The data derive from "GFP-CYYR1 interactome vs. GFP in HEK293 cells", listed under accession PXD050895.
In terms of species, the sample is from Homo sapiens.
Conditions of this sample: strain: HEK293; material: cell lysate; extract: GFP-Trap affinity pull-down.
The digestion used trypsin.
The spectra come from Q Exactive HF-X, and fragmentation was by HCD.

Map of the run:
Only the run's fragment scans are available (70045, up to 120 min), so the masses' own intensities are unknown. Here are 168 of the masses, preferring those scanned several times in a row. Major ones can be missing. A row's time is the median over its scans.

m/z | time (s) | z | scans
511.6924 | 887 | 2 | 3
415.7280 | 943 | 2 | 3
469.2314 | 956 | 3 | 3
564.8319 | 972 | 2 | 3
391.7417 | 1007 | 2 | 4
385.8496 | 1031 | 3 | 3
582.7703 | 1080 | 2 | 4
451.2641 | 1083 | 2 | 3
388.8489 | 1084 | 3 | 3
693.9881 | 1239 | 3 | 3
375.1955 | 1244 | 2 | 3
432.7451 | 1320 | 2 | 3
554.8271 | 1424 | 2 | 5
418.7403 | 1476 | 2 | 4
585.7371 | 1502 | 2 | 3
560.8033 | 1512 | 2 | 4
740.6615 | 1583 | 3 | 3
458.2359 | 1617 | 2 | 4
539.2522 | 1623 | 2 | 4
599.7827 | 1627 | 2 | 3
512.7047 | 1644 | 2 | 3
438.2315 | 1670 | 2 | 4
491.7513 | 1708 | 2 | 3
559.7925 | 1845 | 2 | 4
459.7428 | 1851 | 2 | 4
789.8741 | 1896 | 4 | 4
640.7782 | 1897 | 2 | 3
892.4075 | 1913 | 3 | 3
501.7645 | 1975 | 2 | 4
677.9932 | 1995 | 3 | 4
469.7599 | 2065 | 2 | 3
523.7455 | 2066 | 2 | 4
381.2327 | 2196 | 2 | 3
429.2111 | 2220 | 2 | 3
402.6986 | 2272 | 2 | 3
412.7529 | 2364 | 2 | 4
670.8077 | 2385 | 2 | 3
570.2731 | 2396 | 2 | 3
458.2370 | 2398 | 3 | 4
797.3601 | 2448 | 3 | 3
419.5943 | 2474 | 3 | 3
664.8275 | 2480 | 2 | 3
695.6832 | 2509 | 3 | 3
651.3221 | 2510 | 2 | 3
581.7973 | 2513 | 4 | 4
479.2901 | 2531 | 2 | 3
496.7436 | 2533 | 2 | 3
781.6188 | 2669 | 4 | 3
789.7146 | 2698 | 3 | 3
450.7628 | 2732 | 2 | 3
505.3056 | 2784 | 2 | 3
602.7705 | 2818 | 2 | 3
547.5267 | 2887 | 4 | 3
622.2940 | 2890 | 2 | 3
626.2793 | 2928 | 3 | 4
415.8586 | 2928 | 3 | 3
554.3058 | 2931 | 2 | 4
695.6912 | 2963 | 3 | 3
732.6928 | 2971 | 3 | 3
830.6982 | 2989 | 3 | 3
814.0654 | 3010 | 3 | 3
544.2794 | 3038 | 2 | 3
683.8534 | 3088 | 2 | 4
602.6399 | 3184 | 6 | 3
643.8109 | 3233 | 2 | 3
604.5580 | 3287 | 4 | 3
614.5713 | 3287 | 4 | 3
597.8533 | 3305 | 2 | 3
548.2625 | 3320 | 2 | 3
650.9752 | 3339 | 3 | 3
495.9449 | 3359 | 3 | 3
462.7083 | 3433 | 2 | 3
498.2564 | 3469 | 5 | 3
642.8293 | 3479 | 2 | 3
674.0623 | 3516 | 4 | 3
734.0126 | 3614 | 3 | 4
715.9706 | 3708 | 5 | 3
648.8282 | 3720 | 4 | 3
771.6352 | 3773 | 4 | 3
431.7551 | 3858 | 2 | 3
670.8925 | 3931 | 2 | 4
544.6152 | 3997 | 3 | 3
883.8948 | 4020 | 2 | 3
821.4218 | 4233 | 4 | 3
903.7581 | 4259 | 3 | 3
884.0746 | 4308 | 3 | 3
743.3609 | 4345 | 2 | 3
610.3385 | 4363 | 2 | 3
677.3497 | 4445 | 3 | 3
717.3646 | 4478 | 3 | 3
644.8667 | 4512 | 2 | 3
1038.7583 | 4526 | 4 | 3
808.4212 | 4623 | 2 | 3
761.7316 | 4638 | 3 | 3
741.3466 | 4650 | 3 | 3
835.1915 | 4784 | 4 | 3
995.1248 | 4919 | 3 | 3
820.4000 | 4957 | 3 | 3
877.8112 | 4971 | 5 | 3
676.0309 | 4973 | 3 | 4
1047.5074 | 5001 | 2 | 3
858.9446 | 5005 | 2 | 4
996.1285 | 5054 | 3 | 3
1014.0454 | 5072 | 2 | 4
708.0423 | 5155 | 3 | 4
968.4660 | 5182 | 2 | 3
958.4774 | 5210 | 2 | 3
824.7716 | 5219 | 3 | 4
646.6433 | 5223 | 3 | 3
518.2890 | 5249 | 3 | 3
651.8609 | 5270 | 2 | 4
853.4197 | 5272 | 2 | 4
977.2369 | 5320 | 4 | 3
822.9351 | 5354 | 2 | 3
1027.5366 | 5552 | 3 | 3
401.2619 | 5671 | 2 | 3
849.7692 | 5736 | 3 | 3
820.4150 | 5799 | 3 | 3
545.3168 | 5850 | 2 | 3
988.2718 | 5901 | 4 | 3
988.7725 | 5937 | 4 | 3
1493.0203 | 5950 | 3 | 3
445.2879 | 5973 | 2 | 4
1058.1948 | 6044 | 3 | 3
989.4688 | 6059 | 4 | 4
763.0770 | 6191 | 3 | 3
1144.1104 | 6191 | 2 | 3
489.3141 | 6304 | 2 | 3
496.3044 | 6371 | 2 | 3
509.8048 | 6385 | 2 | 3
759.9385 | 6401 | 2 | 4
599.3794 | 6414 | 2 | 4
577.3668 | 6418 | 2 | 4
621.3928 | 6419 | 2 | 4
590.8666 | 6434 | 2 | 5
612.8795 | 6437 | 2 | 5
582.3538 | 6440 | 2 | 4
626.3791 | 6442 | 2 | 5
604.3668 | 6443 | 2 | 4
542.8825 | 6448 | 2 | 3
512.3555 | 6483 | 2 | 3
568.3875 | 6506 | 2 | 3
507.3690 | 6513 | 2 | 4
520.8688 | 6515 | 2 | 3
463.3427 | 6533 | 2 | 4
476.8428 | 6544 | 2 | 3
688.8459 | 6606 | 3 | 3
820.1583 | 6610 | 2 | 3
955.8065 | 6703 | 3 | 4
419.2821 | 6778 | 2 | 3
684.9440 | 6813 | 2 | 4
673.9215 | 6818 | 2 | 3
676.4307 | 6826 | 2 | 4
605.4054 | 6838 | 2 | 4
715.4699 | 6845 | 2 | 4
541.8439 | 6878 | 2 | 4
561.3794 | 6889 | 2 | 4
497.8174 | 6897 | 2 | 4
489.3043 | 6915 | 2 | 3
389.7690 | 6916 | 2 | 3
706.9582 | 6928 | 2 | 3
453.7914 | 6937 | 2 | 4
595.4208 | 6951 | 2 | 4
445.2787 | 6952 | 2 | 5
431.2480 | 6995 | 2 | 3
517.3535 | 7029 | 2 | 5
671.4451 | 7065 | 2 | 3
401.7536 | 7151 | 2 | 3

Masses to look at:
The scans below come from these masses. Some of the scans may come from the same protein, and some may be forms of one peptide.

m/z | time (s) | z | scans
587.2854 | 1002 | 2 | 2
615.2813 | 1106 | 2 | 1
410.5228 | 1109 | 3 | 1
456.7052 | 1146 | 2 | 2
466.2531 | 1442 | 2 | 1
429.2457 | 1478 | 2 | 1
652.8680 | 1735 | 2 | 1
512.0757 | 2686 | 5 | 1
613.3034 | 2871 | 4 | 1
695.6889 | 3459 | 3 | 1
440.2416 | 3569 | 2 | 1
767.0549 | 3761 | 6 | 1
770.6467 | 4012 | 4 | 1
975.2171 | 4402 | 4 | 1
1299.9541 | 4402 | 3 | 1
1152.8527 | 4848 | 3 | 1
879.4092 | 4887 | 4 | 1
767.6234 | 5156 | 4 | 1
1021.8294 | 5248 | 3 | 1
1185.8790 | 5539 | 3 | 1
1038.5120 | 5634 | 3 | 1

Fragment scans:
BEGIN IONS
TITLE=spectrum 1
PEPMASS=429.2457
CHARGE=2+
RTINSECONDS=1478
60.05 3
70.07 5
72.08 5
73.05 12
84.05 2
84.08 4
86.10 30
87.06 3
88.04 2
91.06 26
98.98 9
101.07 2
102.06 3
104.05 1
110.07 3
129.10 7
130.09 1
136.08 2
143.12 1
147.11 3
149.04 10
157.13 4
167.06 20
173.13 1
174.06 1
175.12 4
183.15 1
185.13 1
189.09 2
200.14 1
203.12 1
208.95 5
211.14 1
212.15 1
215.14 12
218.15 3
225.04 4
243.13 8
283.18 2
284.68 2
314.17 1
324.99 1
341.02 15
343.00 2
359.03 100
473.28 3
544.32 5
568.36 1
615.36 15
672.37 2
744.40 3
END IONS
Assignment: LEAAAQVR (prob. 0.99)
Protein: Puromycin-sensitive aminopeptidase (NPEPPS, P55786) (or a close relative)
Fragment ions: 86.10 is Imm-L/I, 615.36 is y6, 215.14 is a2, 243.13 is b2, 544.32 is y5, 72.08 is Imm-V, 175.12 is y1, 744.40 is y7, 102.06 is Imm-E, 473.28 is y4, 101.07 is Imm-Q, 84.05 is Imm-E-H2O, 314.17 is b3

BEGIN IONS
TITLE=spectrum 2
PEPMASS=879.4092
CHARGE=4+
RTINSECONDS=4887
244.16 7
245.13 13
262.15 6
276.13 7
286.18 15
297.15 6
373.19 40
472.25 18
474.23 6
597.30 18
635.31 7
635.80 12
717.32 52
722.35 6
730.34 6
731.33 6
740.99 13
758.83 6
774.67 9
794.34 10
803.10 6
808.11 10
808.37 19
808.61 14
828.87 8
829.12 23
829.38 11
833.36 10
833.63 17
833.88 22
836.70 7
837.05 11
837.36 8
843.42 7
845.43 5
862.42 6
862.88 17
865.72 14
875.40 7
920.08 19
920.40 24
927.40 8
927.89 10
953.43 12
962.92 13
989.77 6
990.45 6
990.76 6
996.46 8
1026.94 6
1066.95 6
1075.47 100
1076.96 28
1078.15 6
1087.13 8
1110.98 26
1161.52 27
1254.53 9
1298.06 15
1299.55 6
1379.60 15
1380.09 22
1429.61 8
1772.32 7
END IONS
Assignment: IATPFQVYSWTAPQAEHAMDCVRAEDAYTSR (prob. 0.99)
Protein: Clustered mitochondria protein homolog (CLUH, O75153)
Fragment ions: 1075.47 is y19++, 717.32 is y19+++, 373.19 is int(PFQ), 1161.52 is y21++, 1110.98 is y20++, 920.08 is y24+++, 472.25 is int(PFQV), 597.30 is y5, 862.88 is y15++, 286.18 is b3, 1298.06 is y23++, 1379.60 is y24++, 865.72 is y23+++, 740.99 is y20+++, 962.92 is y17++, 245.13 is y2-NH3, 635.80 is y11++, 927.89 is y16++ iso1, 794.34 is y14++, 774.67 is y21+++, 1254.53 is y22++, 927.40 is y16++, 276.13 is int(FQ), 836.70 is y22+++, 474.23 is int(TPFQ), 722.35 is int(PFQVYS), 262.15 is y2, 297.15 is int(APQ), 758.83 is y13++, 1066.95 is y19-NH3++, 1026.94 is y18++

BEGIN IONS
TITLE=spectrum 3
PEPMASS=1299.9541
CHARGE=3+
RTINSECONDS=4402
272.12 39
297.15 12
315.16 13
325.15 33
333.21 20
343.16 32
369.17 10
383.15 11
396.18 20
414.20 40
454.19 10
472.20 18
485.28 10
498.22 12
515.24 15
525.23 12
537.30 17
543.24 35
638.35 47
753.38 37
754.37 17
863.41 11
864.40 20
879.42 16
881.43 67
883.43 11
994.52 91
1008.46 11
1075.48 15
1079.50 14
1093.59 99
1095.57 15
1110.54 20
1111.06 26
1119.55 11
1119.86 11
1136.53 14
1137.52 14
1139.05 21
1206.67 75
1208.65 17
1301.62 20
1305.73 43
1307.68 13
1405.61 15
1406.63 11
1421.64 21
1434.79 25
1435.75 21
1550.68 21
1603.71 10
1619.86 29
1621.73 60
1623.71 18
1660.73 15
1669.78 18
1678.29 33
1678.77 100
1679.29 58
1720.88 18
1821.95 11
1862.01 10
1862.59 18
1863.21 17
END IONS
Assignment: EAAAAEPPRENGLDEAGPGDETTGQEVIVIQDTGFSVK (prob. 0.99)
Protein: Clustered mitochondria protein homolog (CLUH, O75153)
Fragment ions: 1678.77 is b17, 1093.59 is y10, 994.52 is y9, 1206.67 is y11, 881.43 is y8, 1621.73 is b16, 638.35 is y6, 1305.73 is y12, 414.20 is b5, 272.12 is b3, 753.38 is y7, 543.24 is b6, 325.15 is b4-H2O, 1678.29 is y32++, 343.16 is b4, 1619.86 is y15, 1434.79 is y13, 1550.68 is b15, 1421.64 is b14, 1139.05 is y22++, 396.18 is b5-H2O, 333.21 is y3, 864.40 is y8-NH3, 1110.54 is y21++, 1669.78 is y32-NH3++, 1720.88 is y16, 537.30 is y5, 879.42 is b18-H2O++, 515.24 is a6, 1660.73 is b17-H2O, 1137.52 is b11 iso1, 1136.53 is b11, 315.16 is a4, 525.23 is b6-H2O, 1821.95 is y17, 863.41 is y8-H2O, 369.17 is int(AAEP), 1603.71 is b16-H2O

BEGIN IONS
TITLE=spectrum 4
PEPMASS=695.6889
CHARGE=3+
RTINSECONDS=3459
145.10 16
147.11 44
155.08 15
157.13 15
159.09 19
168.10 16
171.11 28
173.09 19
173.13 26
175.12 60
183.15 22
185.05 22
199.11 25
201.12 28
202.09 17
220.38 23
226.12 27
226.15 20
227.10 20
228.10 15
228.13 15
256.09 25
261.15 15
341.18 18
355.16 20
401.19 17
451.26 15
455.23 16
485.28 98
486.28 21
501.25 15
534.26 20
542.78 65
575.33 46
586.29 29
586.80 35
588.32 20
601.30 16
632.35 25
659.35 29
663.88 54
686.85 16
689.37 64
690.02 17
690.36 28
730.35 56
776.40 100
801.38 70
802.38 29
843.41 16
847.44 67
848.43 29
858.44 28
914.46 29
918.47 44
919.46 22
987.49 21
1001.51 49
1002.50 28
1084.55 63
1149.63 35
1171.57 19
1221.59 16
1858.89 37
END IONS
Assignment: RFPEAEALSPEQAAHYLR (prob. 0.99)
Protein: DNA excision repair protein ERCC-6-like (ERCC6L, Q2NKX8)
Fragment ions: 801.38 is b7, 542.78 is y9++, 1084.55 is y9, 175.12 is y1, 730.35 is b6, 1001.51 is b9, 659.35 is y5, 586.29 is y10++, 914.46 is b8, 201.12 is b3++, 858.44 is y7, 987.49 is y8, 534.26 is y9-NH3++, 588.32 is y4, 355.16 is int(PEQ), 1171.57 is y10, 401.19 is b7++, 690.02 is prec-NH3+++, 601.30 is b5, 451.26 is y3, 501.25 is b9++

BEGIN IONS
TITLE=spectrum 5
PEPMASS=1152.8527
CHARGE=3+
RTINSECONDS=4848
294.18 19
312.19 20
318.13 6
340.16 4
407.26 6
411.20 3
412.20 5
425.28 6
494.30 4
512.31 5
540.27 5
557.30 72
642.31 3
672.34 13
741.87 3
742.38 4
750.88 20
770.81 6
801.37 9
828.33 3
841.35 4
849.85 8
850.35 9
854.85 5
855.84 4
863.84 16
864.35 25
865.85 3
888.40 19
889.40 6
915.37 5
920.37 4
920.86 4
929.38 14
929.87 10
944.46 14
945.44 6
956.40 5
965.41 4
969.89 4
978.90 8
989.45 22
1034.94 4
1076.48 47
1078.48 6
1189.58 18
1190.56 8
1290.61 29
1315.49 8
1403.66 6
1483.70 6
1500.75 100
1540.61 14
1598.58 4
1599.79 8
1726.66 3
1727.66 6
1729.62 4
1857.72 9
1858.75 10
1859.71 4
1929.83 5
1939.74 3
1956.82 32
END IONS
Assignment: KFCAGGSYVGE[-18.0106]DCPQWM[+15.9949]VPITISTSEDPNQAK (prob. 0.10); KFCAGGSYVGED[-18.0106]CPQWM[+15.9949]VPITISTSEDPNQAK (prob. 0.10); KFCAGGS[-18.0106]YVGEDCPQWM[+15.9949]VPITISTSEDPNQAK (prob. 0.10); KFCAGGSYVGE[-18.0106]DCP[+15.9949]QWMVPITISTSEDPNQAK (prob. 0.05)
The fragments leave the site open.
Protein: Puromycin-sensitive aminopeptidase (NPEPPS, P55786), if the peptide is right
Fragment ions, assuming the first: 1500.75 is y14, 557.30 is y5, 1076.48 is y10, 1956.82 is b18, 1290.61 is y12, 989.45 is y9, 750.88 is y14++, 312.19 is int(PIT), 888.40 is y8, 294.18 is int(PIT-H2O), 1189.58 is y11, 929.38 is b17++, 672.34 is y6, 1857.72 is b17, 801.37 is y7, 978.90 is b18++, 425.28 is int(PITI), 1403.66 is y25++, 318.13 is int(TSE), 1483.70 is y14-NH3, 512.31 is int(PITIS), 412.20 is int(PQW), 540.27 is y5-NH3, 920.86 is b17-NH3++, 969.89 is b18-H2O++, 742.38 is y14-NH3++, 920.37 is b17-H2O++, 340.16 is int(PNQ), 411.20 is int(PNQA), 1939.74 is b18-NH3, 741.87 is y14-H2O++

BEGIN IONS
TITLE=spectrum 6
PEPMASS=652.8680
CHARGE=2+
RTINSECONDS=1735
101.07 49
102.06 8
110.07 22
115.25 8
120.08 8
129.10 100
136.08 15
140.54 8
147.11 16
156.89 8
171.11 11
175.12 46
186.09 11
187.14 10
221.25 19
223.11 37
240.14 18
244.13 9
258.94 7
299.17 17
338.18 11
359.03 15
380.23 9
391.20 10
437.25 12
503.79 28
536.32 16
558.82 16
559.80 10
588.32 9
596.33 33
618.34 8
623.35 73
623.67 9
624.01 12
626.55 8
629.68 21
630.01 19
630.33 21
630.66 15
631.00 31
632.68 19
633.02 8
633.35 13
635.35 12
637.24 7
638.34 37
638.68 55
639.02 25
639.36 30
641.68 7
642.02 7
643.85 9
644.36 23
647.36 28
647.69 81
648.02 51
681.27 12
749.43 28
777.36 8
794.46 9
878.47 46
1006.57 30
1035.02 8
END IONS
Assignment: IGQKENVVVYR (prob. 0.99)
Protein: DNA excision repair protein ERCC-6-like (ERCC6L, Q2NKX8)
Fragment ions: 101.07 is Imm-Q, 175.12 is y1, 878.47 is y7, 596.33 is y10++, 1006.57 is y8, 503.79 is y8++, 749.43 is y6, 644.36 is prec-NH3++, 299.17 is b3, 558.82 is y9-H2O++, 536.32 is y4, 136.08 is Imm-Y, 437.25 is y3, 338.18 is y2, 171.11 is b2, 102.06 is Imm-E

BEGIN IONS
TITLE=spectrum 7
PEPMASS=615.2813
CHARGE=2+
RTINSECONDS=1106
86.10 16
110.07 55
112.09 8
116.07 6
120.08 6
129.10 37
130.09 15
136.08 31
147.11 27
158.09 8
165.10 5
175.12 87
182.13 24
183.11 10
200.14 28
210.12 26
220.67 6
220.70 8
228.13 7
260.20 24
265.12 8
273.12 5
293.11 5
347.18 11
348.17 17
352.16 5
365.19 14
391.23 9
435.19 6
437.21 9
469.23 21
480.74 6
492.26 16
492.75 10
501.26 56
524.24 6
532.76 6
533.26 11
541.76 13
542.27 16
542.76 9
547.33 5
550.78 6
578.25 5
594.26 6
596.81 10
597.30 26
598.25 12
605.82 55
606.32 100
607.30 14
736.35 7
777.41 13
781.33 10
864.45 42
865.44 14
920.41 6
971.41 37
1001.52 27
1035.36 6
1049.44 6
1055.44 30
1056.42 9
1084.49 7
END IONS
Assignment: YEREQYADR (prob. 0.99)
Protein: RNA-binding protein 4 (RBM4, Q9BWF3)
Fragment ions: 175.12 is y1, 136.08 is Imm-Y, 1055.44 is b8, 469.23 is y7++, 781.33 is y6, 265.12 is a2, 112.09 is Imm-R-NH3, 158.09 is y1-NH3, 920.41 is y7-NH3, 1049.44 is y8-NH3, 524.24 is y4, 435.19 is b6++, 293.11 is b2, 578.25 is b4, 273.12 is y2-NH3

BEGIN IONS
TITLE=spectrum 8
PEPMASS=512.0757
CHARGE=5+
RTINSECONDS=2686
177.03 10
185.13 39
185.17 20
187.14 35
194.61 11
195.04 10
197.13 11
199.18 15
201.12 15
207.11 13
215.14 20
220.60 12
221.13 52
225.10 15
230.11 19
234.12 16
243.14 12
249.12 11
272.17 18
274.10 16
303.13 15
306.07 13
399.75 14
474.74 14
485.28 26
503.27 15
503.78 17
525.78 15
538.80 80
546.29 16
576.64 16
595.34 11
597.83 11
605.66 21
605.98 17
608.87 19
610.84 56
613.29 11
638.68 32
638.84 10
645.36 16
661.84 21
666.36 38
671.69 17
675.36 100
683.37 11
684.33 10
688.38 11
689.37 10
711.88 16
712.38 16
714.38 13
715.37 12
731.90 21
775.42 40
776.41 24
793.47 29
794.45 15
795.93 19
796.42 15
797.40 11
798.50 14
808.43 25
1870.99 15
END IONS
Assignment: SSQIGAVVSHQSSVIPDREYLRK (prob. 0.99)
Protein: Pyridoxine-5'-phosphate oxidase (PNPO, Q9NVS9)
Fragment ions: 538.80 is y8++, 638.68 is y16+++, 731.90 is y12++, 605.66 is y15+++, 795.93 is y13++, 671.69 is y17+++, 576.64 is y14+++, 303.13 is b3, 474.74 is b10-H2O++, 714.38 is y19+++, 688.38 is y11++, 595.34 is y9++

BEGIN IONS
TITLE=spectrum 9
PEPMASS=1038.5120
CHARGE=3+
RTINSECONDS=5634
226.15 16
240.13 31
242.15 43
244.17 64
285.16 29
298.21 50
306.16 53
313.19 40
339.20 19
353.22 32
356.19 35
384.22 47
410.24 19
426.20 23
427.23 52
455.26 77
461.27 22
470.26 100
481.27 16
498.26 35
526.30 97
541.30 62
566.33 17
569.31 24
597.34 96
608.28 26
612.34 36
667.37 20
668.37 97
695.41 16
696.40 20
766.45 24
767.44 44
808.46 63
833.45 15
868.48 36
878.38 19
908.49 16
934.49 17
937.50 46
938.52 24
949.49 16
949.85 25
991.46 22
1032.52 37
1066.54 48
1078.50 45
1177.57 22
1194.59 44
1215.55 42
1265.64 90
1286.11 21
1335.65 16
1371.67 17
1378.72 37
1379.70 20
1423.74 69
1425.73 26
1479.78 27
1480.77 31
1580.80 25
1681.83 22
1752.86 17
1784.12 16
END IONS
Assignment: EAATAVEQEKEILLEMIHSIQNSQDMR (prob. 0.90)
Protein: BAG family molecular chaperone regulator 2 (BAG2, O95816)
Fragment ions: 306.16 is y2, 1078.50 is y9, 1215.55 is y10, 1032.52 is prec-H2O+++, 608.28 is y10++, 426.20 is b5-H2O, 991.46 is y8, 1286.11 is y21++, 878.38 is y7, 1335.65 is y22++
Likely interfering peptide: AVAAAAAAAVTPAAIAAATTTLAQEEPVAAPEPK (3+, m/z 1038.89): 242.15 is b3, 244.17 is y2, 313.19 is b4, 384.22 is b5, 455.26 is b6, 470.26 is y4, 526.30 is b7, 541.30 is y5, 597.34 is b8, 612.34 is y6, 668.37 is b9, 767.44 is b10, 808.46 is y8, 868.48 is b11, 937.50 is y9, 1066.54 is y10, 1194.59 is y11, 1265.64 is y12, 1378.72 is y13

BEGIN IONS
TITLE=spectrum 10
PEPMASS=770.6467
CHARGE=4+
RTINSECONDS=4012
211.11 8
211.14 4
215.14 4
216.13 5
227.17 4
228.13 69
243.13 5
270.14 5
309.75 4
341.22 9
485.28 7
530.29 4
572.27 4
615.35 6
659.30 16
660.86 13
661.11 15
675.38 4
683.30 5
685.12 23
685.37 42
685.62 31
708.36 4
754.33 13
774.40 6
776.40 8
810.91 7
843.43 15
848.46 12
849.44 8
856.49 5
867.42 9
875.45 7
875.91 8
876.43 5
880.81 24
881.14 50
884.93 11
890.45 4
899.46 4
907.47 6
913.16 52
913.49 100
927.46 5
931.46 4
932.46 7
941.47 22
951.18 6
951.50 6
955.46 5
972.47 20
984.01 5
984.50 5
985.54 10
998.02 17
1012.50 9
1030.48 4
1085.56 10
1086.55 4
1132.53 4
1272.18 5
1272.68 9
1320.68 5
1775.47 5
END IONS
Assignment: SKDTYLLYEGRGPGGSSLLIEALSNSSHK (prob. 0.90)
Protein: Translational activator of cytochrome c oxidase 1 (TACO1, Q9BSH4)
Fragment ions: 941.47 is b18++, 972.47 is y9, 998.02 is b19++, 659.30 is y6, 843.43 is y8, 884.93 is b17++, 1085.56 is y10, 875.91 is b17-H2O++, 932.46 is b18-H2O++, 984.50 is b8, 955.46 is y9-NH3, 216.13 is b2, 876.43 is b17-NH3++, 984.01 is y20++, 572.27 is y5, 708.36 is b6

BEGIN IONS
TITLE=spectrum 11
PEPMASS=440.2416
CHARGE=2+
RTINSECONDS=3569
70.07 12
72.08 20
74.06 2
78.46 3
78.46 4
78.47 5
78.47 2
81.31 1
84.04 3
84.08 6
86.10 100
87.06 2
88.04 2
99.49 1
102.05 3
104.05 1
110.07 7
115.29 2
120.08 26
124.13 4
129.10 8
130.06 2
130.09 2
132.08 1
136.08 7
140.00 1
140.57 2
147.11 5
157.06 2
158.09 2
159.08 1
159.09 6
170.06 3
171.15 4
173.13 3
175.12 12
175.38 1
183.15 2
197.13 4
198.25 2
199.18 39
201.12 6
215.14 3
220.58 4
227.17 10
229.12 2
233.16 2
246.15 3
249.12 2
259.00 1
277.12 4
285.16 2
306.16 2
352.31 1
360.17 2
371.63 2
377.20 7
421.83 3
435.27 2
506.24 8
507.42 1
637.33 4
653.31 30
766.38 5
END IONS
Assignment: LLFEMAR (prob. 0.99)
Protein: Katanin p60 ATPase-containing subunit A1 (KATNA1, O75449) (or a close relative)
Fragment ions: 86.10 is Imm-L/I, 199.18 is a2, 653.31 is y5, 120.08 is Imm-F, 175.12 is y1, 227.17 is b2, 506.24 is y4, 377.20 is y3, 766.38 is y6, 277.12 is int(FE), 84.04 is Imm-E-H2O, 246.15 is y2, 102.05 is Imm-E, 249.12 is int(FE-CO), 158.09 is y1-NH3, 360.17 is y3-NH3, 104.05 is Imm-M

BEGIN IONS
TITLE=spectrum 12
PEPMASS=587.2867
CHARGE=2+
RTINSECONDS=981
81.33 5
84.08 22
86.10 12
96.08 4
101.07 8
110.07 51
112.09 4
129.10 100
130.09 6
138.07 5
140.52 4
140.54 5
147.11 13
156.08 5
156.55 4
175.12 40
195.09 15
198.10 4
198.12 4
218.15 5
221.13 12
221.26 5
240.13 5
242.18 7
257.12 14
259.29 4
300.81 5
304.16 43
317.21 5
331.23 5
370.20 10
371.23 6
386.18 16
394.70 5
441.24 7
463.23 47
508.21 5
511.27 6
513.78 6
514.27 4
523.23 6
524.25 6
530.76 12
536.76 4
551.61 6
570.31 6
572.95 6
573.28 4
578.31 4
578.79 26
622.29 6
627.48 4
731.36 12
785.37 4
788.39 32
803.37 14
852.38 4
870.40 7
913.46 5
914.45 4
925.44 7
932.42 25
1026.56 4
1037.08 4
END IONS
Assignment: TFHGPSKDER (prob. 0.99)
Protein: DNA excision repair protein ERCC-6-like (ERCC6L, Q2NKX8)
Fragment ions: 110.07 is Imm-H, 463.23 is y8++, 304.16 is y2, 175.12 is y1, 788.39 is y7, 84.08 is Imm-K-NH3, 386.18 is b3, 221.13 is a2, 731.36 is y6, 370.20 is int(GPSK), 925.44 is y8, 870.40 is b8, 394.70 is y7++, 536.76 is y9++, 852.38 is b8-H2O, 112.09 is Imm-R-NH3

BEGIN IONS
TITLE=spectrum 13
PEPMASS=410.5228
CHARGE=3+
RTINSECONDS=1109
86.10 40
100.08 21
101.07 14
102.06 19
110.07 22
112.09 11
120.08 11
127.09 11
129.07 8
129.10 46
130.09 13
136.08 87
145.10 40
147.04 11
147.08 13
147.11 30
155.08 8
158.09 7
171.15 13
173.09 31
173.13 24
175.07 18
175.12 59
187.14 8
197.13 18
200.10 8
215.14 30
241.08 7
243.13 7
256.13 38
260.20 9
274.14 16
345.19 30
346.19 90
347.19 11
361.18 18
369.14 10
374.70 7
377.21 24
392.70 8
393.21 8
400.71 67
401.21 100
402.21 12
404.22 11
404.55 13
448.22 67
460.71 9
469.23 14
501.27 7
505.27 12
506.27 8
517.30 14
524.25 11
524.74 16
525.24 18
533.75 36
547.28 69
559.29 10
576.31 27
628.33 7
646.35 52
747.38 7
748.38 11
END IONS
Same neutral mass as scan 7, in a different charge state and at about the same time. The peaks in common include that scan's y1, y4 and y7++.
Assignment: YEREQYADR (prob. 0.98)
Protein: RNA-binding protein 4 (RBM4, Q9BWF3)
Fragment ions: 136.08 is Imm-Y, 175.12 is y1, 533.75 is y8++, 102.06 is Imm-E, 525.24 is y8-H2O++ iso1, 361.18 is y3, 524.74 is y8-H2O++, 101.07 is Imm-Q, 469.23 is y7++, 524.25 is y4, 112.09 is Imm-R-NH3, 460.71 is y7-NH3++, 158.09 is y1-NH3

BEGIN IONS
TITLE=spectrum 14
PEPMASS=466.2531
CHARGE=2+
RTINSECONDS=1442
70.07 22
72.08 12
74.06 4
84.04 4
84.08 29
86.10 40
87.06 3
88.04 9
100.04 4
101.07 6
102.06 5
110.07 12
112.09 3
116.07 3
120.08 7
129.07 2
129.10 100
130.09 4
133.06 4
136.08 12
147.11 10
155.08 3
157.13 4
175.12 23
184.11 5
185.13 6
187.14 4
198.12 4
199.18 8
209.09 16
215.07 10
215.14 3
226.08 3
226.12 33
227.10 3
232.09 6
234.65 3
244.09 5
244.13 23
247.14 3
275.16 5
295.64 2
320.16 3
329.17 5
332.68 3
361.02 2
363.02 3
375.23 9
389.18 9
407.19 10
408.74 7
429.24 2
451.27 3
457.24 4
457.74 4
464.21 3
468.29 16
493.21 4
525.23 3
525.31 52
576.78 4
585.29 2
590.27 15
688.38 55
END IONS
Assignment: DKYGPPVR (prob. 0.99)
Protein: Serine/arginine-rich splicing factor 6 (SRSF6, Q13247)
Fragment ions: 688.38 is y6, 525.31 is y5, 226.12 is b2-H2O, 84.08 is Imm-K-NH3, 175.12 is y1, 244.13 is b2, 70.07 is Imm-P, 468.29 is y4, 72.08 is Imm-V, 136.08 is Imm-Y, 407.19 is b3, 88.04 is a1, 389.18 is b3-H2O, 408.74 is y7++, 457.24 is prec-H2O++, 457.74 is prec-NH3++, 227.10 is b2-NH3, 464.21 is b4, 234.65 is y4++, 155.08 is int(GP), 451.27 is y4-NH3, 112.09 is Imm-R-NH3

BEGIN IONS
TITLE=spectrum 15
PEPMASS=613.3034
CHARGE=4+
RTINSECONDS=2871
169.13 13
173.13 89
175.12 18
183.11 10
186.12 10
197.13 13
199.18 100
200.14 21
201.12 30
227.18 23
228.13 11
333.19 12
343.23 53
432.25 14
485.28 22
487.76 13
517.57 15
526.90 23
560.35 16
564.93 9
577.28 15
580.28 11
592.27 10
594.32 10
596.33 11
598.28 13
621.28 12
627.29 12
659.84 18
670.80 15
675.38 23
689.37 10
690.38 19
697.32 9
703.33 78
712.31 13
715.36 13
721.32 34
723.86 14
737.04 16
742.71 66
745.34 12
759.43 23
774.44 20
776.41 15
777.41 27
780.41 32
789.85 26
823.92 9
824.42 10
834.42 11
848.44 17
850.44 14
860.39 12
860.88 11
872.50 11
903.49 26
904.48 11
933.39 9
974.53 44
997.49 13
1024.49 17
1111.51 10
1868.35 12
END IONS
Assignment: SYRGDREAFEETHLTSLDPVK (prob. 0.90)
Protein: Pyridoxine-5'-phosphate oxidase (PNPO, Q9NVS9)
Fragment ions: 703.33 is b18+++, 343.23 is y3, 721.32 is b12++, 789.85 is b13++, 526.90 is b13+++, 759.43 is y7, 670.80 is b11++, 598.28 is b15+++, 712.31 is b12-H2O++, 627.29 is b16+++, 872.50 is y8
Likely interfering peptide: IIGAKDHASIQMNVAEVDKVTGR (4+, m/z 613.83): 175.12 is y1, 227.18 is b2, 333.19 is y3, 432.25 is y4, 560.35 is y5, 675.38 is y6, 903.49 is y8, 974.53 is y9

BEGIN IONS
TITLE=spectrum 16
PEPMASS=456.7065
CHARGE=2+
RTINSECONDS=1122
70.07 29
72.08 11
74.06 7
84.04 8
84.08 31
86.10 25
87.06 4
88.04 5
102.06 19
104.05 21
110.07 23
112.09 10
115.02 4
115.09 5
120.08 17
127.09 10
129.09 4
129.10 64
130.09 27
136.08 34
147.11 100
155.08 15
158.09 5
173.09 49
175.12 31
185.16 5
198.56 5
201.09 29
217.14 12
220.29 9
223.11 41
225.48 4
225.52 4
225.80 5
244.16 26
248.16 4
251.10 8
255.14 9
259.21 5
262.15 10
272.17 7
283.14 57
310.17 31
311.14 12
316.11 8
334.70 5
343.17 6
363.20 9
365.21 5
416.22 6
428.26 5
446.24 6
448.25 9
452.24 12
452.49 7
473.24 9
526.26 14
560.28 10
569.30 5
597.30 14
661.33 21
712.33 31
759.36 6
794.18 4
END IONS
Assignment: AEDAYTSR (prob. 0.99)
Protein: Clustered mitochondria protein homolog (CLUH, O75153)
Fragment ions: 173.09 is a2, 136.08 is Imm-Y, 175.12 is y1, 712.33 is y6, 201.09 is b2, 102.06 is Imm-E, 526.26 is y4, 597.30 is y5, 112.09 is Imm-R-NH3, 262.15 is y2, 363.20 is y3, 316.11 is b3, 84.04 is Imm-E-H2O, 74.06 is Imm-T, 158.09 is y1-NH3, 88.04 is Imm-D

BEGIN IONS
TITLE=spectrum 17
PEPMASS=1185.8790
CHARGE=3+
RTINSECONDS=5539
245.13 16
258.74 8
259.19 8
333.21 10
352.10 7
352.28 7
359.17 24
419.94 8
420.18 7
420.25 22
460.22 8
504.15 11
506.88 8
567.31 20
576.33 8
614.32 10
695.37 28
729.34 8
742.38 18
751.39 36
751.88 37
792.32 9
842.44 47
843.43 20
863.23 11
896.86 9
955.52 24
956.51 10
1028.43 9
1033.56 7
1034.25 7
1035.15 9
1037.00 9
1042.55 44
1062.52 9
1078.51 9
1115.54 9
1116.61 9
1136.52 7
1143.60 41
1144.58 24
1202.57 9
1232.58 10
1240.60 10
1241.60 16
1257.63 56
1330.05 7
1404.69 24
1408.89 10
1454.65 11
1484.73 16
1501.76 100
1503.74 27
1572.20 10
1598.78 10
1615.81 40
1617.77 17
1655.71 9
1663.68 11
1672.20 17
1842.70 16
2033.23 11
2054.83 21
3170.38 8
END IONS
Assignment: IVSDGEDEDDSFKDTSSINPFNTSLFQFSSVK (prob. 0.90)
Protein: DNA excision repair protein ERCC-6-like (ERCC6L, Q2NKX8)
Fragment ions: 1501.76 is y13, 1257.63 is y11, 842.44 is y7, 1042.55 is y9, 1143.60 is y10, 1615.81 is y14, 751.88 is y13++ iso1, 751.39 is y13++, 695.37 is y6, 955.52 is y8, 359.17 is int(NPF), 420.25 is y4, 567.31 is y5, 742.38 is y13-H2O++, 245.13 is int(PF), 1484.73 is y13-NH3, 1240.60 is y11-NH3, 333.21 is y3, 1598.78 is y14-NH3, 1655.71 is b30++, 1115.54 is y20-NH3++, 460.22 is int(PFNT)

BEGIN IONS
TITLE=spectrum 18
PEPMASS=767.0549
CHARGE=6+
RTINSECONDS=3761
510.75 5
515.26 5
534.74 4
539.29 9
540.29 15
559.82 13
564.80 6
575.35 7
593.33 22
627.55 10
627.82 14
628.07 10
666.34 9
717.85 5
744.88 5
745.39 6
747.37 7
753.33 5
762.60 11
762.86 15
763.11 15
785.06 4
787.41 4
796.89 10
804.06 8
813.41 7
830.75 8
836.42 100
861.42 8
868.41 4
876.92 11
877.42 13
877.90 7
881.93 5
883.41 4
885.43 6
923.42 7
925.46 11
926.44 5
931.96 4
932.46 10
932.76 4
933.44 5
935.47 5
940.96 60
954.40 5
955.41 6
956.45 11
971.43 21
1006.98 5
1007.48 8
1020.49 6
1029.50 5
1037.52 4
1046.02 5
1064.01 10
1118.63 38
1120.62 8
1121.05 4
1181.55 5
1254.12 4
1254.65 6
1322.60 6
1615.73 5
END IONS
Assignment: no confident match

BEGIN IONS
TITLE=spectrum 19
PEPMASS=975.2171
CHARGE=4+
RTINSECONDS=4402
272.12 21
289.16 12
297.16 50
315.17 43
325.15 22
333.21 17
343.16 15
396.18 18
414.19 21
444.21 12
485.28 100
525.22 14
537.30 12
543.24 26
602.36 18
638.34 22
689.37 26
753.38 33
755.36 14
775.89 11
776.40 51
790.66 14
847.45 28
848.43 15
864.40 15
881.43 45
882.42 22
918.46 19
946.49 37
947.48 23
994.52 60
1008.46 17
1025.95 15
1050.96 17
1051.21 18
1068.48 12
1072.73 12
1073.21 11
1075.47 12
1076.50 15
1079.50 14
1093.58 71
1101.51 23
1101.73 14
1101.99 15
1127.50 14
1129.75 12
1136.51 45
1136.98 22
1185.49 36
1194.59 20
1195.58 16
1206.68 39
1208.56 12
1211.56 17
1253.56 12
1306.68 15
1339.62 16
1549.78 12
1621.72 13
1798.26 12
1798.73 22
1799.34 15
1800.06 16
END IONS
Same neutral mass as scan 3, in a different charge state and at about the same time. Shared peaks include that scan's y3, y5, y6, y7, y8, y9, y10 and y11.
Assignment: EAAAAEPPRENGLDEAGPGDETTGQEVIVIQDTGFSVK (prob. 0.90)
Protein: Clustered mitochondria protein homolog (CLUH, O75153)
Fragment ions: 1093.58 is y10, 994.52 is y9, 1136.51 is b11, 881.43 is y8, 315.17 is a4, 1206.68 is y11, 753.38 is y7, 543.24 is b6, 638.34 is y6, 325.15 is b4-H2O, 272.12 is b3, 414.19 is b5, 396.18 is b5-H2O, 333.21 is y3, 864.40 is y8-NH3, 343.16 is b4, 525.22 is b6-H2O, 1621.72 is b16, 537.30 is y5

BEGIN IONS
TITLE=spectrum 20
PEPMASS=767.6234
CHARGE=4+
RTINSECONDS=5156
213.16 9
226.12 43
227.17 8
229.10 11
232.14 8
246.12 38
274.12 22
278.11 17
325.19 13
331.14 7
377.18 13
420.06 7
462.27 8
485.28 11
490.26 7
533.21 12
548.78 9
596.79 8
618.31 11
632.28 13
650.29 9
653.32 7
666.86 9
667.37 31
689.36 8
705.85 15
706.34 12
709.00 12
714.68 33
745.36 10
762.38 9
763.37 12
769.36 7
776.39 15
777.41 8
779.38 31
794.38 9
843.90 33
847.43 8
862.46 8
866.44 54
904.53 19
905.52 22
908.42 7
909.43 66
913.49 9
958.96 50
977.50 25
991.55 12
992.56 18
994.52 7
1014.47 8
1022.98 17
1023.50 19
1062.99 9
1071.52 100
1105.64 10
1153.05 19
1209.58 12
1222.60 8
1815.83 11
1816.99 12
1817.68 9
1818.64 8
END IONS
Assignment: SWGGYVLYPQVMEFWQGQTNRLHDR (prob. 0.99)
Protein: Pyridoxine-5'-phosphate oxidase (PNPO, Q9NVS9)
Fragment ions: 1071.52 is y17++, 909.43 is y14++, 958.96 is y15++, 226.12 is int(PQ), 246.12 is a2, 843.90 is y13++, 714.68 is y17+++, 779.38 is y12++, 274.12 is b2, 1023.50 is b9, 1153.05 is y18++, 278.11 is int(GGY), 1022.98 is y16++, 705.85 is y11++, 325.19 is int(PQV), 377.18 is int(GGYV), 632.28 is b6-H2O, 533.21 is b5-H2O, 763.37 is b7, 1209.58 is y19++, 745.36 is b7-H2O, 650.29 is b6, 548.78 is y9++, 1062.99 is y17-NH3++, 213.16 is int(VL), 1014.47 is y16-NH3++, 331.14 is b3, 908.42 is b8-H2O

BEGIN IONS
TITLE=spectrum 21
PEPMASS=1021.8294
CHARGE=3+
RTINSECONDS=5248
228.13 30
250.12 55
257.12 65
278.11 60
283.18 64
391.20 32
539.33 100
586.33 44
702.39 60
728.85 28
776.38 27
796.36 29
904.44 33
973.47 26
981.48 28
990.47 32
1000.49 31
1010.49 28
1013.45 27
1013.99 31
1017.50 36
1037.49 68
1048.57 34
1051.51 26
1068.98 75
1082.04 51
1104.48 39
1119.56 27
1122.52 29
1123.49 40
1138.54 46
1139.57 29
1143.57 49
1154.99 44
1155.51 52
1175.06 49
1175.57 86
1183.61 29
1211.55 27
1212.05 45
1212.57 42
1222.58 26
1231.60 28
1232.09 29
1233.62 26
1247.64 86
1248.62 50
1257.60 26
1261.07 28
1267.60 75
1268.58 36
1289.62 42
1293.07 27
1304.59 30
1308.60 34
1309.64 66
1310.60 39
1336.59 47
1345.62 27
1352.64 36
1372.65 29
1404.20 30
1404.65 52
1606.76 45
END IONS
Assignment: NAATEDLWESLENASGKPIAAVM[+15.9949]NTWTK (prob. 0.90)
Protein: Puromycin-sensitive aminopeptidase (NPEPPS, P55786)
Fragment ions: 1247.64 is y11, 257.12 is b3, 1082.04 is y20++, 1000.49 is prec-CH4SO+++, 1013.99 is b19++, 796.36 is y6, 1231.60 is y22++

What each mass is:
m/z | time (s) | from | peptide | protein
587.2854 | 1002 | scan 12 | TFHGPSKDER | ERCC6L
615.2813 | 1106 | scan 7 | YEREQYADR | RBM4
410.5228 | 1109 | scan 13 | YEREQYADR | RBM4
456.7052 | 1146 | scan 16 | AEDAYTSR | CLUH
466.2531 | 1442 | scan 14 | DKYGPPVR | SRSF6
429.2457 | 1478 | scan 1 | LEAAAQVR | NPEPPS (or a close relative)
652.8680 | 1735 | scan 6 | IGQKENVVVYR | ERCC6L
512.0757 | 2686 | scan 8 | SSQIGAVVSHQSSVIPDREYLRK | PNPO
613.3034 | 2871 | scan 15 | SYRGDREAFEETHLTSLDPVK | PNPO
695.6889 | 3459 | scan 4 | RFPEAEALSPEQAAHYLR | ERCC6L
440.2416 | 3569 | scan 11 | LLFEMAR | KATNA1 (or a close relative)
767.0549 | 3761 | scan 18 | unassigned | -
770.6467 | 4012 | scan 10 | SKDTYLLYEGRGPGGSSLLIEALSNSSHK | TACO1
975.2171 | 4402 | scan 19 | EAAAAEPPRENGLDEAGPGDETTGQEVIVIQDTGFSVK | CLUH
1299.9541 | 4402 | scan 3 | EAAAAEPPRENGLDEAGPGDETTGQEVIVIQDTGFSVK | CLUH
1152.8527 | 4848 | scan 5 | KFCAGGSYVGE[-18.0106]DCPQWM[+15.9949]VPITISTSEDPNQAK (only a guess) | NPEPPS, if the peptide is right
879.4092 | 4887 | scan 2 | IATPFQVYSWTAPQAEHAMDCVRAEDAYTSR | CLUH
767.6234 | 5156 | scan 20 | SWGGYVLYPQVMEFWQGQTNRLHDR | PNPO
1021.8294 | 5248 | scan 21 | NAATEDLWESLENASGKPIAAVM[+15.9949]NTWTK | NPEPPS
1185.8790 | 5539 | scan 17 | IVSDGEDEDDSFKDTSSINPFNTSLFQFSSVK | ERCC6L
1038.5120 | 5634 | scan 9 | EAATAVEQEKEILLEMIHSIQNSQDMR | BAG2

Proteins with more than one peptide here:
- Scans 1 and 21: 2 peptides of Puromycin-sensitive aminopeptidase (NPEPPS, P55786). These scans cover residues 80-87 and 472-499 of its 919 residues. 1 of the peptides could also come from a close relative. Scan 5 may belong here too.
- Scans 2, 3, 16 and 19: 3 peptides of Clustered mitochondria protein homolog (CLUH, O75153). These scans cover residues 14-51 and 313-343 of its 1309 residues.
- Scans 4, 6, 12 and 17: 4 peptides of DNA excision repair protein ERCC-6-like (ERCC6L, Q2NKX8). These scans cover residues 6-23, 175-184, 573-583 and 1026-1057 of its 1250 residues.
- Scans 8, 15 and 20: 3 peptides of Pyridoxine-5'-phosphate oxidase (PNPO, Q9NVS9). These scans cover residues 40-60, 164-186 and 205-229 of its 261 residues.